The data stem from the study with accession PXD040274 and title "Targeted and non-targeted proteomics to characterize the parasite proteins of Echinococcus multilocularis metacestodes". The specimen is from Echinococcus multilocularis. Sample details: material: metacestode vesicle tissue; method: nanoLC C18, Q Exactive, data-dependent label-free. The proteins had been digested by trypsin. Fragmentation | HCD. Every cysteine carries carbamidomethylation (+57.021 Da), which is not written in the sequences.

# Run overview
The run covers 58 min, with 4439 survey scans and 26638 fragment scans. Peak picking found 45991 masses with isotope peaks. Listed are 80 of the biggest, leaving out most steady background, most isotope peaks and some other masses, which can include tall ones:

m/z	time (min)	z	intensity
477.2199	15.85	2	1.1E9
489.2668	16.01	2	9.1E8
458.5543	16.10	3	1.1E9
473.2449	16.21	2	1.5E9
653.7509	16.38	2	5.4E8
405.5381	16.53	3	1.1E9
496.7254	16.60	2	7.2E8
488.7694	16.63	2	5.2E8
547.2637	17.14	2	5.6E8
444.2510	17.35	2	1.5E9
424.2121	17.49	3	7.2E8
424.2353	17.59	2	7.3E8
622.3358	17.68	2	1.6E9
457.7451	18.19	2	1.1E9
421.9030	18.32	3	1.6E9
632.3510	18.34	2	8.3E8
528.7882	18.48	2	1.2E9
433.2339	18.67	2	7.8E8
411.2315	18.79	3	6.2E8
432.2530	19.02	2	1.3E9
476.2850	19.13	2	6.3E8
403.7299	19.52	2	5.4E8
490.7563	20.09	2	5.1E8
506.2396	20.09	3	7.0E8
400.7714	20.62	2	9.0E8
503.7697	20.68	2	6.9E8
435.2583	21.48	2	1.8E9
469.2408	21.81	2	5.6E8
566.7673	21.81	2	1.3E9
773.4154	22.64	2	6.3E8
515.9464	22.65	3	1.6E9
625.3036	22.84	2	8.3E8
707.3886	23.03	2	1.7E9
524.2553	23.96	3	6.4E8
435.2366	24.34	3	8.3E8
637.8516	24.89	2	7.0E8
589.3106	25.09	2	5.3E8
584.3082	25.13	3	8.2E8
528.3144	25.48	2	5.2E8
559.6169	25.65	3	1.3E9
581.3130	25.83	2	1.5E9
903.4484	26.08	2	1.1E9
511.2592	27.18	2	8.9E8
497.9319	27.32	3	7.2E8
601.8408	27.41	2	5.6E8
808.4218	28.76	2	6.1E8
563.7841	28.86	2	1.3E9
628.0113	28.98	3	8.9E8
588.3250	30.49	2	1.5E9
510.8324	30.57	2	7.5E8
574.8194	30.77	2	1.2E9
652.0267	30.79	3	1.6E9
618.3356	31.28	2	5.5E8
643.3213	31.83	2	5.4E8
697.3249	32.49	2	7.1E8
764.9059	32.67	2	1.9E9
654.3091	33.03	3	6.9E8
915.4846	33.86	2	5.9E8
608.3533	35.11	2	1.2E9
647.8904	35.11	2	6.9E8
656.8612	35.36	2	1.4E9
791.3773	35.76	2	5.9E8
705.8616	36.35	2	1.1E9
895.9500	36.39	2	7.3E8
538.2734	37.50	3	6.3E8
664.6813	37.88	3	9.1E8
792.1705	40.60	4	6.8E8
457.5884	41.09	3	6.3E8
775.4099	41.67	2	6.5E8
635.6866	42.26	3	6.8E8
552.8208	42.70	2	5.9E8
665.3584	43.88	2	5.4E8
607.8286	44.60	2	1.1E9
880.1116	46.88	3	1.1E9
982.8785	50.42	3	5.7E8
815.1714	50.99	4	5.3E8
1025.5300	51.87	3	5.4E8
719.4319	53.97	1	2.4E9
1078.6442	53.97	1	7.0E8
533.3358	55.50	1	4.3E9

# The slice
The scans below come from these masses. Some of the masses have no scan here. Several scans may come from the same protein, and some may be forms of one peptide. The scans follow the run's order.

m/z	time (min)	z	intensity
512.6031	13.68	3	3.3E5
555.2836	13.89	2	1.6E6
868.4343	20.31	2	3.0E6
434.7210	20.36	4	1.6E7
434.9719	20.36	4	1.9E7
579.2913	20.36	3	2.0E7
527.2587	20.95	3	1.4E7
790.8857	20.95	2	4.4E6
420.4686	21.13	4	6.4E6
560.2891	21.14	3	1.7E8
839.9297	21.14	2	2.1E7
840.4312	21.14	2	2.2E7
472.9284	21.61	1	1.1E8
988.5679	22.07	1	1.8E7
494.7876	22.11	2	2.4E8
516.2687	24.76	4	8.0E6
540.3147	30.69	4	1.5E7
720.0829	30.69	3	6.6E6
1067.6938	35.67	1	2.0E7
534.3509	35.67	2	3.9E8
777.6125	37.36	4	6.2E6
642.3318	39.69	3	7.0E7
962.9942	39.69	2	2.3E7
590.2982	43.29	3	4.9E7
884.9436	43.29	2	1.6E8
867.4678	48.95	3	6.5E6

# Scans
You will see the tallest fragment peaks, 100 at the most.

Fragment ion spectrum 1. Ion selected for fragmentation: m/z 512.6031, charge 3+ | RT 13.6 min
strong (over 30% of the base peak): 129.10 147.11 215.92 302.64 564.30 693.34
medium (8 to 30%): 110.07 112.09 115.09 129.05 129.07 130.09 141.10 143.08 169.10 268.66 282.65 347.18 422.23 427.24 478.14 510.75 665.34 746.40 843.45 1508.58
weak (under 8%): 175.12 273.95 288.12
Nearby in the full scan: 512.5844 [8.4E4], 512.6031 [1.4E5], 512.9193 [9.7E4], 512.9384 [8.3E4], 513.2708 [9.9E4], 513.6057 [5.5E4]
Ions assigned:
129.10  y1-H2O
147.11  y1
693.34  b6
564.30  b5
843.45  y7
115.09  a2
130.09  y1-NH3
110.07  immonium H
427.24  b4
746.40  y6
282.65  b5^2+
347.18  b6^2+
112.09  immonium R-NH3
665.34  a6
510.75  b9^2+
422.23  y7^2+
143.08  b2
Hits: {"AAQRHEPTEQQLK": "99%"}

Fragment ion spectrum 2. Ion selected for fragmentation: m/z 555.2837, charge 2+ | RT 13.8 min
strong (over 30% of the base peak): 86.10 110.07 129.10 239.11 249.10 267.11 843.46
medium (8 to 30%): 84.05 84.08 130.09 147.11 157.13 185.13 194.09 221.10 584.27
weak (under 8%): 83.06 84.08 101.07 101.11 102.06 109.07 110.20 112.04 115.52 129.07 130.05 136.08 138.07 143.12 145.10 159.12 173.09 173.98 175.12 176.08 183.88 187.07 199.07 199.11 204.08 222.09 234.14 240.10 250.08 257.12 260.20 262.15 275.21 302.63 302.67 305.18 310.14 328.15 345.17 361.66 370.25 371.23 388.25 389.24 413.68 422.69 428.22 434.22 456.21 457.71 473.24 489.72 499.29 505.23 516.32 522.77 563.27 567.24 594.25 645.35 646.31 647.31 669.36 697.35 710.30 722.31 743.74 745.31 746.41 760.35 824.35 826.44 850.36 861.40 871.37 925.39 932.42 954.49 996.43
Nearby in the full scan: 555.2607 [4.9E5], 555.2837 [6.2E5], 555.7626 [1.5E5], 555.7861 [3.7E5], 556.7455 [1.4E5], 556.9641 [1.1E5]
Relative to scan 1, this peptide measures about 426.23 Da lighter. The peaks in common include scan 1's y1, y6 and y7. Moved by the same mass: that scan's b6 to 267.11 (b2 here).
Ions assigned:
110.07  immonium H
267.11  b2
86.10  immonium L/I
239.11  a2
843.46  y7
129.10  y1-H2O
249.10  b2-H2O
84.08  immonium K-NH3
147.11  y1
130.09  y1-NH3
584.27  internal PTEQQ
84.05  immonium E-H2O
101.07  immonium Q
260.20  y2
697.35  internal PTEQQL
102.06  immonium E
456.21  internal PTEQ
516.32  y4
594.25  b5
328.15  internal EPT
850.36  b7
371.23  y3-NH3
257.12  internal QQ
370.25  y3-H2O
499.29  y4-NH3
645.35  y5
722.31  b6
826.44  y7-NH3
310.14  internal EPT-H2O
954.49  y8-H2O
746.41  y6
199.11  internal PT
361.66  b6^2+
388.25  y3
101.11  immonium K
Hits: {"HEPTEQQLK": "99%"}
Probably mixed in: IATNM[+15.9949]EEASK, 2+, precursor 555.26. Ions: b2 185.13, y2 234.14, y3 305.18, y5 563.27, y6 710.30, y7 824.35, y8 925.39, y9 996.43

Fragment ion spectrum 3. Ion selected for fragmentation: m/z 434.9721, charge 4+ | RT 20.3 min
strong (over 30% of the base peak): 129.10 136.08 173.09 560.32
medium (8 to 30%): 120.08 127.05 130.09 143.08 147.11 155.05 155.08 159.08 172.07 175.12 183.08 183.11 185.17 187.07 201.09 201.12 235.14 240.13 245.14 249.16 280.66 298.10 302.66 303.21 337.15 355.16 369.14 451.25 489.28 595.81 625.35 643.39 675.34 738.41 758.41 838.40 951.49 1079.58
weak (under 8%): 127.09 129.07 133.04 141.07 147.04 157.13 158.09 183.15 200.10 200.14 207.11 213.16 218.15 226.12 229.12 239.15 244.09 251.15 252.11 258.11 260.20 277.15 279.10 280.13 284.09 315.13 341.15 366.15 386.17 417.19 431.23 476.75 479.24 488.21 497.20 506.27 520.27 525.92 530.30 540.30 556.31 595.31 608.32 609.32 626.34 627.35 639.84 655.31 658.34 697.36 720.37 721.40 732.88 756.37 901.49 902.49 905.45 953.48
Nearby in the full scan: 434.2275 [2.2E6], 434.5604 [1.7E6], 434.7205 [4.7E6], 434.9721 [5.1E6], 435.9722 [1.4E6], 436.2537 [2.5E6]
Ions assigned:
136.08  immonium Y
560.32  y5
175.12  y1
838.40  y7
280.66  y5^2+
675.34  y6
303.21  y2
143.08  b2
951.49  y8
489.28  y4
1079.58  y9
595.81  y10-NH3^2+
245.14  y4^2+
639.84  y11^2+
540.30  y9^2+
697.36  y12^2+
732.88  y13^2+
315.13  internal DAQ
258.11  internal ADA
244.09  internal DAG
386.17  internal ADAQ
158.09  y1-NH3
Hits: {"AAEADAQKLYDAGEKR via the M+1 peak": "99%"}

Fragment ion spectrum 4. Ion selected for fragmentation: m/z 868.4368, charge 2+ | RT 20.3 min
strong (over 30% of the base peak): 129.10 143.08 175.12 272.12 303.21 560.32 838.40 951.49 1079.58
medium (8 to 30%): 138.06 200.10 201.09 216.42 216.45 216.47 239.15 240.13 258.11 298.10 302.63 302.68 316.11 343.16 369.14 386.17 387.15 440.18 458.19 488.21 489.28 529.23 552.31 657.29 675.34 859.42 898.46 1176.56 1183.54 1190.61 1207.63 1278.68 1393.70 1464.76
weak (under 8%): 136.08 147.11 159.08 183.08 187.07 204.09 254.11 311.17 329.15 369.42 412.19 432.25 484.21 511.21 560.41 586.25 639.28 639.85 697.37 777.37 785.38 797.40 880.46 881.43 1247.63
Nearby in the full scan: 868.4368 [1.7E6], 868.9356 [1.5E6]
Ions assigned:
560.32  y5
951.49  y8
838.40  y7
1079.58  y9
175.12  y1
303.21  y2
143.08  b2
272.12  b3
675.34  y6
1207.63  y10
458.19  b5
1278.68  y11
201.09  internal AE
529.23  b6
898.46  b9
1393.70  y12
440.18  b5-H2O
343.16  b4
298.10  internal EAD-H2O
316.11  internal EAD
200.10  internal AQ
258.11  internal ADA
387.15  internal AEAD
489.28  y4
1190.61  y10-NH3
1176.56  b11
657.29  b7
1464.76  y13
386.17  internal ADAQ
183.08  internal AE-H2O
880.46  b9-H2O
797.40  y14^2+
881.43  b9-NH3
639.85  y11^2+
785.38  b8
254.11  b3-H2O
187.07  internal AD
432.25  y3
159.08  internal AD-CO
511.21  b6-H2O
136.08  immonium Y
Hits: {"AAEADAQKLYDAGEKR": "99%"}

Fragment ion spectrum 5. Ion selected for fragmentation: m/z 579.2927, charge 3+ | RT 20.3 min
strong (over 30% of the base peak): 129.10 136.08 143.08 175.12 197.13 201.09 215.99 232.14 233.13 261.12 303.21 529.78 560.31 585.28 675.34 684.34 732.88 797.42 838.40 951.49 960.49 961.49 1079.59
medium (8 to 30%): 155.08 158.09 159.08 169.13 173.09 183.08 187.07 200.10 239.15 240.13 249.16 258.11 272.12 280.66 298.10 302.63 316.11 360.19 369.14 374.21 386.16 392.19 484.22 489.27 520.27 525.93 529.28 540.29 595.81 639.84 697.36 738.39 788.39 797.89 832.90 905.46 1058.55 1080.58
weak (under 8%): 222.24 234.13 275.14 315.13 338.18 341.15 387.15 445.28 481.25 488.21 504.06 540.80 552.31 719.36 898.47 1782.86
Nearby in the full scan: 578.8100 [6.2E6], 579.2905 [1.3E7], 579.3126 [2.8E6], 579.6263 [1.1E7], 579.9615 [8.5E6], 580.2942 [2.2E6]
Same neutral mass as scan 4, at another charge and at about the same time. Recurring here: that scan's y2, y4, y5, y6, y7, y8, y9 and y11^2+.
Ions assigned:
143.08  b2
838.40  y7
951.49  y8
560.31  y5
175.12  y1
675.34  y6
136.08  immonium Y
303.21  y2
732.88  y13^2+
201.09  internal AE
1079.59  y9
272.12  b3
639.84  y11^2+
173.09  internal AE-CO
489.27  y4
697.36  y12^2+
788.39  y14-H2O^2+
595.81  y10-NH3^2+
183.08  internal AE-H2O
280.66  y5^2+
540.29  y9^2+
200.10  internal AQ
187.07  internal AD
298.10  internal EAD-H2O
159.08  internal AD-CO
258.11  internal ADA
316.11  internal EAD
158.09  y1-NH3
338.18  y6^2+
315.13  internal DAQ
898.47  b9
Hits: {"AAEADAQKLYDAGEKR": "99%"}

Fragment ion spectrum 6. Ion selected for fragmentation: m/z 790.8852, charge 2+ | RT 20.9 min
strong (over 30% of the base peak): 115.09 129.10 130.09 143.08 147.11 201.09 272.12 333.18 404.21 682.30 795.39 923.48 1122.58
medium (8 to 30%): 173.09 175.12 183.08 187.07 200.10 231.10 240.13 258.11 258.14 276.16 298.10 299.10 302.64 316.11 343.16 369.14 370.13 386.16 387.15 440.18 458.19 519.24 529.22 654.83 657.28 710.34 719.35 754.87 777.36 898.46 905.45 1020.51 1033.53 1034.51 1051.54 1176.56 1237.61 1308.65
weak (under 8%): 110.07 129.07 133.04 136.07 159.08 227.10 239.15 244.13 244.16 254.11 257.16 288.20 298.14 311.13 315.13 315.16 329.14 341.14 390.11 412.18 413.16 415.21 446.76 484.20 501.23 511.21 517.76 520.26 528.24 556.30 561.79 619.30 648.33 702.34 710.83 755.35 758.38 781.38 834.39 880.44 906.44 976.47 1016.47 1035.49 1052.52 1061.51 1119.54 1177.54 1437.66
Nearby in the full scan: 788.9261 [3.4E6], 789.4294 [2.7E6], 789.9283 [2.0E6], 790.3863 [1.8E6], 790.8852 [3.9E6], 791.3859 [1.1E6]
Ions assigned:
404.21  y4
143.08  b2
272.12  b3
129.10  y1-H2O
795.39  y7
147.11  y1
923.48  y8
115.09  a2
682.30  y6
130.09  y1-NH3
1122.58  y10
201.09  internal AE
333.18  y3
519.24  y5
1237.61  y11
654.83  y12^2+
719.35  y13^2+
458.19  b5
1308.65  y12
1034.51  y9-NH3
316.11  internal EAD
258.14  y2-H2O
343.16  b4
187.07  internal AD
898.46  b9
1051.54  y9
387.15  internal AEAD
440.18  b5-H2O
529.22  b6
1176.56  b11
276.16  y2
258.11  internal ADA
710.34  y13-H2O^2+
754.87  y14^2+
200.10  internal AQ
1033.53  y9-H2O
183.08  internal AE-H2O
657.28  b7
173.09  internal AE-CO
561.79  y10^2+
136.07  immonium Y
781.38  parent-H2O^2+
710.83  y13-NH3^2+
244.13  a3
501.23  y5-H2O
315.16  y3-H2O
517.76  y9-NH3^2+
511.21  b6-H2O
254.11  b3-H2O
315.13  internal DAQ
159.08  internal AD-CO
129.07  internal AG
Hits: {"AAEADAQKLYDAGEK via the M+1 peak": "99%"}

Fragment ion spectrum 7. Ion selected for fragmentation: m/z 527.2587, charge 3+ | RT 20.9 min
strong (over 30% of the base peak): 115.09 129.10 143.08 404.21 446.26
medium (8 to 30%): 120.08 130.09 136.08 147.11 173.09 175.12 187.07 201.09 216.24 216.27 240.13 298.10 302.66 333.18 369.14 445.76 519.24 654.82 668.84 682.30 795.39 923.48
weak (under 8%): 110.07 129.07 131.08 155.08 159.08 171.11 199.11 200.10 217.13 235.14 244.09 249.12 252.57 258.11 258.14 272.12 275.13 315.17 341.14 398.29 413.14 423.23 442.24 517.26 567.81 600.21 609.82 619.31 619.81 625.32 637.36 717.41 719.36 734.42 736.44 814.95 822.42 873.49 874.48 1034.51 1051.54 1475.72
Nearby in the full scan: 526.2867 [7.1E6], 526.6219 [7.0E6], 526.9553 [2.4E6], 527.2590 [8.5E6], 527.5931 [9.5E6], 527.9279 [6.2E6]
Against scan 5, the neutral mass is about 156.10 Da lighter. The peaks in common include that scan's b2 and b3. Shifted by that mass: scan 5's y2 to 147.11 (y1 here), y4 to 333.18 (y3 here), y5 to 404.21 (y4 here), y6 to 519.24 (y5 here), y7 to 682.30 (y6 here).
Ions assigned:
129.10  y1-H2O
115.09  a2
143.08  b2
404.21  y4
147.11  y1
795.39  y7
136.08  immonium Y
682.30  y6
130.09  y1-NH3
923.48  y8
519.24  y5
333.18  y3
654.82  y12^2+
244.09  internal DAG
258.11  internal ADA
258.14  y2-H2O
272.12  b3
517.26  y9-H2O^2+
1051.54  y9
1034.51  y9-NH3
719.36  y13^2+
619.81  y11^2+ iso1
619.31  y11^2+
315.17  y3-H2O
Hits: {"AAEADAQKLYDAGEK": "99%"}

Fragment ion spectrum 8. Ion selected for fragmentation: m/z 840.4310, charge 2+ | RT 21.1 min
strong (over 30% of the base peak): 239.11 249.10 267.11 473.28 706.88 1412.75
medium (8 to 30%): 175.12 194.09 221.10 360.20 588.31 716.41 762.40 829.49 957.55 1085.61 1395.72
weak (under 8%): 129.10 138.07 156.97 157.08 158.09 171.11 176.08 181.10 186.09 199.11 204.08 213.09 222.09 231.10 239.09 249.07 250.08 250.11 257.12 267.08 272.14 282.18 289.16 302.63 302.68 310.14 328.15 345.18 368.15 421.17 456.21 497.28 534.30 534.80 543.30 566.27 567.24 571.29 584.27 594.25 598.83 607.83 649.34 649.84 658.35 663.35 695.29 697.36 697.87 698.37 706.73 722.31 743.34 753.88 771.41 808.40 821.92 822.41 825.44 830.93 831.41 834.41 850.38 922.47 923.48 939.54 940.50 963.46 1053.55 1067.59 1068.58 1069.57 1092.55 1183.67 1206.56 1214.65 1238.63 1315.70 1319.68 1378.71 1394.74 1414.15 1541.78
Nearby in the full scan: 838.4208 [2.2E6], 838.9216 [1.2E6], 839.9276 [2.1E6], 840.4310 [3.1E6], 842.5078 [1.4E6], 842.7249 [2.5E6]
Ions assigned:
267.11  b2
1412.75  y12
706.88  y12^2+
239.11  a2
249.10  b2-H2O
473.28  y4
588.31  y5
716.41  y6
1085.61  y9
175.12  y1
762.40  y13-H2O^2+
829.49  y7
957.55  y8
360.20  y3
1395.72  y12-NH3
698.37  y12-NH3^2+
658.35  y11^2+
771.41  y13^2+
1214.65  y10
831.41  parent-NH3^2+
584.27  internal PTEQQ
456.21  internal PTEQ
1315.70  y11
607.83  y10^2+
1068.58  y9-NH3
1394.74  y12-H2O
697.87  y12-H2O^2+
171.11  internal PT-CO
199.11  internal PT
830.93  parent-H2O^2+
181.10  internal PT-H2O
289.16  y2
1541.78  y13
697.36  internal PTEQQL
310.14  internal EPT-H2O
231.10  internal TE
534.80  y9-NH3^2+
963.46  b8
328.15  internal EPT
598.83  y10-H2O^2+
571.29  y5-NH3
272.14  y2-NH3
594.25  b5
850.38  b7
649.84  y11-NH3^2+
939.54  y8-H2O
257.12  internal QQ
158.09  y1-NH3
543.30  y9^2+
722.31  b6
1206.56  b10
534.30  y9-H2O^2+
213.09  internal TE-H2O
1067.59  y9-H2O
186.09  internal AN
649.34  y11-H2O^2+
Hits: {"HEPTEQQLKDIANR via the M+1 peak": "99%"}

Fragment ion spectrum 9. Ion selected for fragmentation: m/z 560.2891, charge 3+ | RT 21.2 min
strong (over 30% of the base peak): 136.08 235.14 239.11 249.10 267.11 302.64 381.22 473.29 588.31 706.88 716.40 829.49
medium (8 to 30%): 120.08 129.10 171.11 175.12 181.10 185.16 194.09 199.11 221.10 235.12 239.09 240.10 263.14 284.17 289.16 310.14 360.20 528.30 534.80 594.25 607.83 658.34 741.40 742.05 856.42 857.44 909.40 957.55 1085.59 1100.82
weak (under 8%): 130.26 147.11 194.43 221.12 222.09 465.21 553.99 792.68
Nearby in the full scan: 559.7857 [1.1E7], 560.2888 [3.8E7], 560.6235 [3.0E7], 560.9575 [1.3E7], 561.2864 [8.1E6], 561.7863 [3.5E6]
Compared with scan 2, this peptide measures about 569.29 Da heavier. The peaks in common include scan 2's b2 and b5. Moved by the same mass: that scan's y1 to 716.40 (y6 here), y2 to 829.49 (y7 here), y3 to 957.55 (y8 here), y4 to 1085.59 (y9 here).
Ions assigned:
267.11  b2
239.11  a2
716.40  y6
473.29  y4
706.88  y12^2+
588.31  y5
249.10  b2-H2O
829.49  y7
175.12  y1
594.25  b5
534.80  y9-NH3^2+
360.20  y3
957.55  y8
171.11  internal PT-CO
199.11  internal PT
289.16  y2
1085.59  y9
607.83  y10^2+
181.10  internal PT-H2O
658.34  y11^2+
465.21  b4
Hits: {"HEPTEQQLKDIANR": "99%"}

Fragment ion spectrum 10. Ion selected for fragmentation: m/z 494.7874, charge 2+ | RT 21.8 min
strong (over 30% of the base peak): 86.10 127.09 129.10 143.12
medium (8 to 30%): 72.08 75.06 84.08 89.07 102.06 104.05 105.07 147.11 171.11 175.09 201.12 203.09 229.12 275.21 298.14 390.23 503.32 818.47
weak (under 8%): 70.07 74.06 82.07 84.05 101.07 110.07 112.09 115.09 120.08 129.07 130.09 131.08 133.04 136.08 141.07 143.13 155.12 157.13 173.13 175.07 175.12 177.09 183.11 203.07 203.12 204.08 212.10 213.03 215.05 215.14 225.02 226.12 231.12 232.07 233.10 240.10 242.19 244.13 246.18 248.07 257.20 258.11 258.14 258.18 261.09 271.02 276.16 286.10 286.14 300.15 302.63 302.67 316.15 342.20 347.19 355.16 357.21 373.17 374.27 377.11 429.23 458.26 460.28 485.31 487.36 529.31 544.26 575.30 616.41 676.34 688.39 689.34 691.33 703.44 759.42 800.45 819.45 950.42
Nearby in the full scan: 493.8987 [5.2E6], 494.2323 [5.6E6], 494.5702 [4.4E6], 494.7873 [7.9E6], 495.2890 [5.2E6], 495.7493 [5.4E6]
Ions assigned:
143.12  a2
86.10  immonium L/I
129.10  y1-H2O
171.11  b2
275.21  y2
84.08  immonium K-NH3
818.47  y7
147.11  y1
503.32  y4
298.14  internal IDS-H2O
390.23  y3
130.09  y1-NH3
316.15  internal IDS
616.41  y5
703.44  y6
286.14  b3
373.17  b4
429.23  internal IDSI
355.16  b4-H2O
257.20  y2-H2O
357.21  internal IDK
342.20  internal IID
800.45  y7-H2O
258.14  a3
258.18  y2-NH3
485.31  y4-H2O
Hits: {"GIDSIIDKK": "99%"}
Probably mixed in: ACALDIAEK, 2+, precursor 495.75. Ions: b2 232.07, y2 276.16, y3 347.19, y4 460.28, y5 575.30, y6 688.39, y7 759.42

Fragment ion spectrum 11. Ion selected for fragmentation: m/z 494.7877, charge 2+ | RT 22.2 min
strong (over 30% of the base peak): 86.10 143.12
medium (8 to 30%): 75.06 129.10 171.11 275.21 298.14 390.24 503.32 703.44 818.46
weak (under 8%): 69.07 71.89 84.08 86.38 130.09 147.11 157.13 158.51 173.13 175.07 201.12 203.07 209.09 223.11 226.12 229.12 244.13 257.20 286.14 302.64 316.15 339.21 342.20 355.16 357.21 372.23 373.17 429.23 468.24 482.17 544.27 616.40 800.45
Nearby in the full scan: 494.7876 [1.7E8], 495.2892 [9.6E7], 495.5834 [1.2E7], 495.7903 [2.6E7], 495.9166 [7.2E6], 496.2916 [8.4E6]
Same precursor as scan 10 and at about the same time. The peaks in common include scan 10's b4, y1, y2, y3, y4, y5, y6 and y7.
Ions assigned:
143.12  a2
86.10  immonium L/I
171.11  b2
275.21  y2
818.46  y7
129.10  y1-H2O
298.14  internal IDS-H2O
390.24  y3
503.32  y4
703.44  y6
147.11  y1
84.08  immonium K-NH3
316.15  internal IDS
244.13  internal DK
355.16  b4-H2O
203.07  internal DS
373.17  b4
286.14  b3
257.20  y2-H2O
616.40  y5
429.23  internal IDSI
201.12  internal SI
173.13  internal SI-CO
357.21  internal IDK
130.09  y1-NH3
229.12  internal ID
342.20  internal IID
800.45  y7-H2O
468.24  b5-H2O
175.07  internal DS-CO
372.23  y3-H2O
Hits: {"GIDSIIDKK": "99%"}

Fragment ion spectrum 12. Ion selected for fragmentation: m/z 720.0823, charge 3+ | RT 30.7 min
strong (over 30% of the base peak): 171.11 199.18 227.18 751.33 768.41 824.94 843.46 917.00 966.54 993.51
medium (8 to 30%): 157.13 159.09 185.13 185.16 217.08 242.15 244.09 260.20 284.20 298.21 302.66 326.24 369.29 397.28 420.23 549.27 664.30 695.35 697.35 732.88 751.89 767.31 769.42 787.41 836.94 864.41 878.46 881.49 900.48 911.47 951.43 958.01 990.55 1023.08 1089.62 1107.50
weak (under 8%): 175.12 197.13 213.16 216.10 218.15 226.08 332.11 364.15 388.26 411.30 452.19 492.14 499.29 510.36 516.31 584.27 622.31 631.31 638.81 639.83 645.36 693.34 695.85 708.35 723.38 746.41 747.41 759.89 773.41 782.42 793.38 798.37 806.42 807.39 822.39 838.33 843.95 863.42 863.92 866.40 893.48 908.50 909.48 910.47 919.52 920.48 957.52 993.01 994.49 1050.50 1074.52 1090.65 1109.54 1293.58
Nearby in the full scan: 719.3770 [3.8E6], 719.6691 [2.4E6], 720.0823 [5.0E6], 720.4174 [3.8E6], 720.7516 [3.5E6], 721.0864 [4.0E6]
Against scan 2, this peptide measures about 1048.67 Da heavier. Shared peaks include that scan's y2, y3, y4, y5, y6 and y7.
Ions assigned:
227.18  b2
199.18  a2
171.11  internal VA
917.00  y16^2+
966.54  y17^2+
843.46  y7
824.94  y14^2+
768.41  y13^2+
881.49  y15^2+
284.20  internal LVA
326.24  b3
397.28  b4
185.13  internal AL
157.13  internal AL-CO
260.20  y2
732.88  y12^2+
298.21  internal ALL
1023.08  y18^2+
242.15  internal QL
697.35  y11^2+
185.16  internal LV-CO
510.36  b5
516.31  y4
213.16  internal LV
499.29  y4-NH3
1109.54  y9
908.50  y16-NH3^2+
746.41  y6
584.27  internal PTEQQ
645.36  y5
759.89  y13-NH3^2+
388.26  y3
Hits: {"ILVALLAAQRHEPTEQQLK": "99%"}

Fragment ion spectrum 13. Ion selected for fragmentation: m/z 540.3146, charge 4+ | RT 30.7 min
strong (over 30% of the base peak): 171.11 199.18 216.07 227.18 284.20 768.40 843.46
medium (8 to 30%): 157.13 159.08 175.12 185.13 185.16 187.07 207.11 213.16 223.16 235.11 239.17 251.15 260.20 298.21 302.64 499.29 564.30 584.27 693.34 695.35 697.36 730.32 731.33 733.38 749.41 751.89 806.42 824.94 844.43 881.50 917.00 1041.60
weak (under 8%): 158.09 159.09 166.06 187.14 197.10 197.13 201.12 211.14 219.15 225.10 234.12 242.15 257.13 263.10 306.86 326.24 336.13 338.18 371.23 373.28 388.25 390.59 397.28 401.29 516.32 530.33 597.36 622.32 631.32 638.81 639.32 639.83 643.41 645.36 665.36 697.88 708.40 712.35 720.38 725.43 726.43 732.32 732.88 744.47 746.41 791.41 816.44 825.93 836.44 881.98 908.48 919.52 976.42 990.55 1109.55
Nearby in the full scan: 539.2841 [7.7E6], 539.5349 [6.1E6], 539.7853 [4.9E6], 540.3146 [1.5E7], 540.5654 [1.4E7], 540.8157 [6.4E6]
Same neutral mass as scan 12, in a different charge state and at about the same time. The peaks in common include that scan's y6, y7, y9, y11^2+, y12^2+, y13^2+, y14^2+ and y16^2+.
Ions assigned:
199.18  a2
227.18  b2
768.40  y13^2+
284.20  internal LVA
843.46  y7
824.94  y14^2+
260.20  y2
917.00  y16^2+
298.21  internal ALL
499.29  y4-NH3
584.27  internal PTEQQ
697.36  y11^2+
397.28  b4
388.25  y3
645.36  y5
908.48  y16-NH3^2+
371.23  y3-NH3
816.44  y14-NH3^2+
516.32  y4
732.88  y12^2+
746.41  y6
1109.55  y9
326.24  b3
Hits: {"ILVALLAAQRHEPTEQQLK": "99%"}

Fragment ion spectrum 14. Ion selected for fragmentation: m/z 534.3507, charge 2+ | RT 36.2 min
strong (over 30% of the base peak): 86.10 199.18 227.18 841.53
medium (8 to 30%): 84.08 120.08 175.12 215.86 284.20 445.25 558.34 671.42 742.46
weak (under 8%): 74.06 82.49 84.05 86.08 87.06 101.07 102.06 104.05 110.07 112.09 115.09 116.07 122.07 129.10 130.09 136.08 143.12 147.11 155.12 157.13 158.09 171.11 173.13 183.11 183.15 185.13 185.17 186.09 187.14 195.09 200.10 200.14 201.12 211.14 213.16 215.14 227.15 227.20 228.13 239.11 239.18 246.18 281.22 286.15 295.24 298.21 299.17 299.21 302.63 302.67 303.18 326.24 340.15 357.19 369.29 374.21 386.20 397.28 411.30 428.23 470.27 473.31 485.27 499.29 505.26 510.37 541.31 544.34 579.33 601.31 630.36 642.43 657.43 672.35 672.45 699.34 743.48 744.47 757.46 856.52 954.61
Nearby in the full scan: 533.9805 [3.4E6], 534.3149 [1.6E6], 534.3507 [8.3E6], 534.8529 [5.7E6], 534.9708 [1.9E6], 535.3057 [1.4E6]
Relative to scan 12, the neutral mass is about 1090.54 Da lighter. Recurring here: that scan's b2, b3, b4 and b5.
Ions assigned:
86.10  immonium L/I
199.18  a2
227.18  b2
841.53  y8
742.46  y7
558.34  y5
445.25  y4
671.42  y6
175.12  y1
284.20  internal LVA
374.21  y3
326.24  b3
185.17  internal LV-CO
298.21  internal ALL
397.28  b4
213.16  internal LV
171.11  internal VA
185.13  internal AL
157.13  internal AL-CO
143.12  internal VA-CO
286.15  y2-NH3
954.61  y9
84.05  immonium Q-NH3
369.29  a4
303.18  y2
510.37  b5
101.07  immonium Q
158.09  y1-NH3
428.23  y4-NH3
112.09  immonium R-NH3
357.19  y3-NH3
541.31  y5-NH3
200.10  internal AQ
Hits: {"ILVALLAAQR": "99%"}

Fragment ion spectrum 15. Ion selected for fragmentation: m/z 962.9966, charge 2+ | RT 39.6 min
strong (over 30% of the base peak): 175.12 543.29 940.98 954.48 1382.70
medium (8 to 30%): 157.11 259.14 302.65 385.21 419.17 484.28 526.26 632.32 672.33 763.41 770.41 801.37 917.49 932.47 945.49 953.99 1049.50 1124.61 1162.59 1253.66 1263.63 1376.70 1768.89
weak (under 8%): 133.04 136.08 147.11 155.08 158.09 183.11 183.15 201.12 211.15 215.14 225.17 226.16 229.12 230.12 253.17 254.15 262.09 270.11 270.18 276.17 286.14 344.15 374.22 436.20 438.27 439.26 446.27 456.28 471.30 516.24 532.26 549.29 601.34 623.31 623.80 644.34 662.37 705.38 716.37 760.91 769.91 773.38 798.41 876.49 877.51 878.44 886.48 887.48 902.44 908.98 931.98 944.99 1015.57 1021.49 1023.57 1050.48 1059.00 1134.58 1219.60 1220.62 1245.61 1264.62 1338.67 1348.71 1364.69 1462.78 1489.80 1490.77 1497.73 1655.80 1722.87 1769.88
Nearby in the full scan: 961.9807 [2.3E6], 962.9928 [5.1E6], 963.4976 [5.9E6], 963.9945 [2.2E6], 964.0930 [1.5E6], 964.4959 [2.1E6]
Ions assigned:
954.48  parent-NH3^2+
543.29  b5
1382.70  y11
175.12  y1
953.99  parent-H2O^2+
526.26  b5-NH3
1124.61  y9
419.17  y3-NH3
801.37  b7
1263.63  b11
1253.66  y10
1049.50  b9
1376.70  b12
259.14  y2-NH3
1162.59  b10
1768.89  y15
157.11  y1-H2O
672.33  b6
763.41  y6
632.32  b11^2+
1489.80  b13
532.26  y4-NH3
276.17  y2
623.31  b11-H2O^2+
1245.61  b11-H2O
158.09  y1-NH3
1023.57  y8
549.29  y4
436.20  y3
623.80  b11-NH3^2+
1348.71  a12
1655.80  y14
1134.58  a10
516.24  b9-H2O^2+
876.49  y7
1497.73  y12
662.37  y5
644.34  a6
215.14  internal IT
773.38  a7
253.17  b2-NH3
133.04  immonium C(cam)
1021.49  a9
1364.69  y11-H2O
262.09  internal CT
Hits: {"RLGTDEETFITILCTR": "99%"}

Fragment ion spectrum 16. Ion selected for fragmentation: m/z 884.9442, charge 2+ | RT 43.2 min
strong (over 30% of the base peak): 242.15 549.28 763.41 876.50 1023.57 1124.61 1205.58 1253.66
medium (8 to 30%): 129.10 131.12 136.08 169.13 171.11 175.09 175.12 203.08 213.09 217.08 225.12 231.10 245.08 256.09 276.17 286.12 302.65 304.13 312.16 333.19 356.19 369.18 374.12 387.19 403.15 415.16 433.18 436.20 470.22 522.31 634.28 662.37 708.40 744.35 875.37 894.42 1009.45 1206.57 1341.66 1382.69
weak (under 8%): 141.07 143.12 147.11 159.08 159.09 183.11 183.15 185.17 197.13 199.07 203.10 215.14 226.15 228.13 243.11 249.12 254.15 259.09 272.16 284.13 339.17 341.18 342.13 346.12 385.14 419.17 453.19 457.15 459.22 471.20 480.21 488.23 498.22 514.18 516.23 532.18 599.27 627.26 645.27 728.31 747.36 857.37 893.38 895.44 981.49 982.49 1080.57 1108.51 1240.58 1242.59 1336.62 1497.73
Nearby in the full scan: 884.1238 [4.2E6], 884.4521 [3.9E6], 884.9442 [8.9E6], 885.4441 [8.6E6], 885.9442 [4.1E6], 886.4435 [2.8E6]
Against scan 15, this peptide measures about 156.10 Da lighter. Shared peaks include scan 15's y4, y5, y6, y7, y8, y9, y10 and y12. Shifted by that mass: scan 15's b5 to 387.19 (b4 here), b6 to 516.23 (b5 here), b7 to 645.27 (b6 here).
Ions assigned:
763.41  y6
876.50  y7
1124.61  y9
1023.57  y8
549.28  y4
1253.66  y10
662.37  y5
436.20  y3
175.12  y1
171.11  b2
231.10  internal ET
245.08  internal DE
217.08  internal TD
387.19  b4
374.12  internal DEE
369.18  b4-H2O
276.17  y2
213.09  internal ET-H2O
403.15  internal GTDE
875.37  b8-H2O
259.09  internal EE
498.22  b5-H2O
272.16  b3
419.17  y3-NH3
199.07  internal TD-H2O
254.15  b3-H2O
728.31  b7-H2O
346.12  internal TDE
215.14  internal IT
197.13  internal IT-H2O
1497.73  y12
249.12  internal TF
627.26  b6-H2O
516.23  b5
159.08  internal GT
141.07  internal GT-H2O
143.12  a2
645.27  b6
203.10  internal ET-CO
Hits: {"LGTDEETFITILCTR": "99%"}

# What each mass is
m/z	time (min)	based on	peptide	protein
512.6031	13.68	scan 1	AAQRHEPTEQQLK	Annexin (A0A087VWP5)
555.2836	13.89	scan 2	HEPTEQQLK	Annexin (A0A087VWP5)
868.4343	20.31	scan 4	AAEADAQKLYDAGEKR	Annexin (A0A087VWP5)
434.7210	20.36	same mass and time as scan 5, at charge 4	AAEADAQKLYDAGEKR	Annexin (A0A087VWP5)
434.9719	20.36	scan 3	AAEADAQKLYDAGEKR via the M+1 peak	Annexin (A0A087VWP5)
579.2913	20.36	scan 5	AAEADAQKLYDAGEKR	Annexin (A0A087VWP5)
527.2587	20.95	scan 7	AAEADAQKLYDAGEK	Annexin (A0A087VWP5)
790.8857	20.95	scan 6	AAEADAQKLYDAGEK via the M+1 peak	Annexin (A0A087VWP5)
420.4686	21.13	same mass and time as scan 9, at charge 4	HEPTEQQLKDIANR	Annexin (A0A087VWP5)
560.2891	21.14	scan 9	HEPTEQQLKDIANR	Annexin (A0A087VWP5)
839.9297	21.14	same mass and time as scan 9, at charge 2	HEPTEQQLKDIANR	Annexin (A0A087VWP5)
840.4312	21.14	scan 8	HEPTEQQLKDIANR via the M+1 peak	Annexin (A0A087VWP5)
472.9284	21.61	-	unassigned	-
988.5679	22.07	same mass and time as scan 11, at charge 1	GIDSIIDKK	Annexin (A0A087VWP5)
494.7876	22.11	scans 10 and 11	GIDSIIDKK	Annexin (A0A087VWP5)
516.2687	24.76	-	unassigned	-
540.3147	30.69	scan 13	ILVALLAAQRHEPTEQQLK	Annexin (A0A087VWP5)
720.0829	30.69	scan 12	ILVALLAAQRHEPTEQQLK	Annexin (A0A087VWP5)
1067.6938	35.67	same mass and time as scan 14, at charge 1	ILVALLAAQR	Annexin (A0A087VWP5)
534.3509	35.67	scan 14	ILVALLAAQR	Annexin (A0A087VWP5)
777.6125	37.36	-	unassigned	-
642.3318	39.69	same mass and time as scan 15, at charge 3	RLGTDEETFITILCTR	Annexin (A0A087VWP5)
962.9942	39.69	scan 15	RLGTDEETFITILCTR	Annexin (A0A087VWP5)
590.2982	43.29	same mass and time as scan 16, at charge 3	LGTDEETFITILCTR	Annexin (A0A087VWP5)
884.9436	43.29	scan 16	LGTDEETFITILCTR	Annexin (A0A087VWP5)
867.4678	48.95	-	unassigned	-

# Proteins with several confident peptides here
- Scans 1, 2, 3, 4, 5, 6, 7, 8, 9, 10, 11, 12, 13, 14, 15 and 16: 10 peptides of Annexin (EmuJ_000041200, A0A087VWP5). These scans cover residues 167-230 of its 348 residues.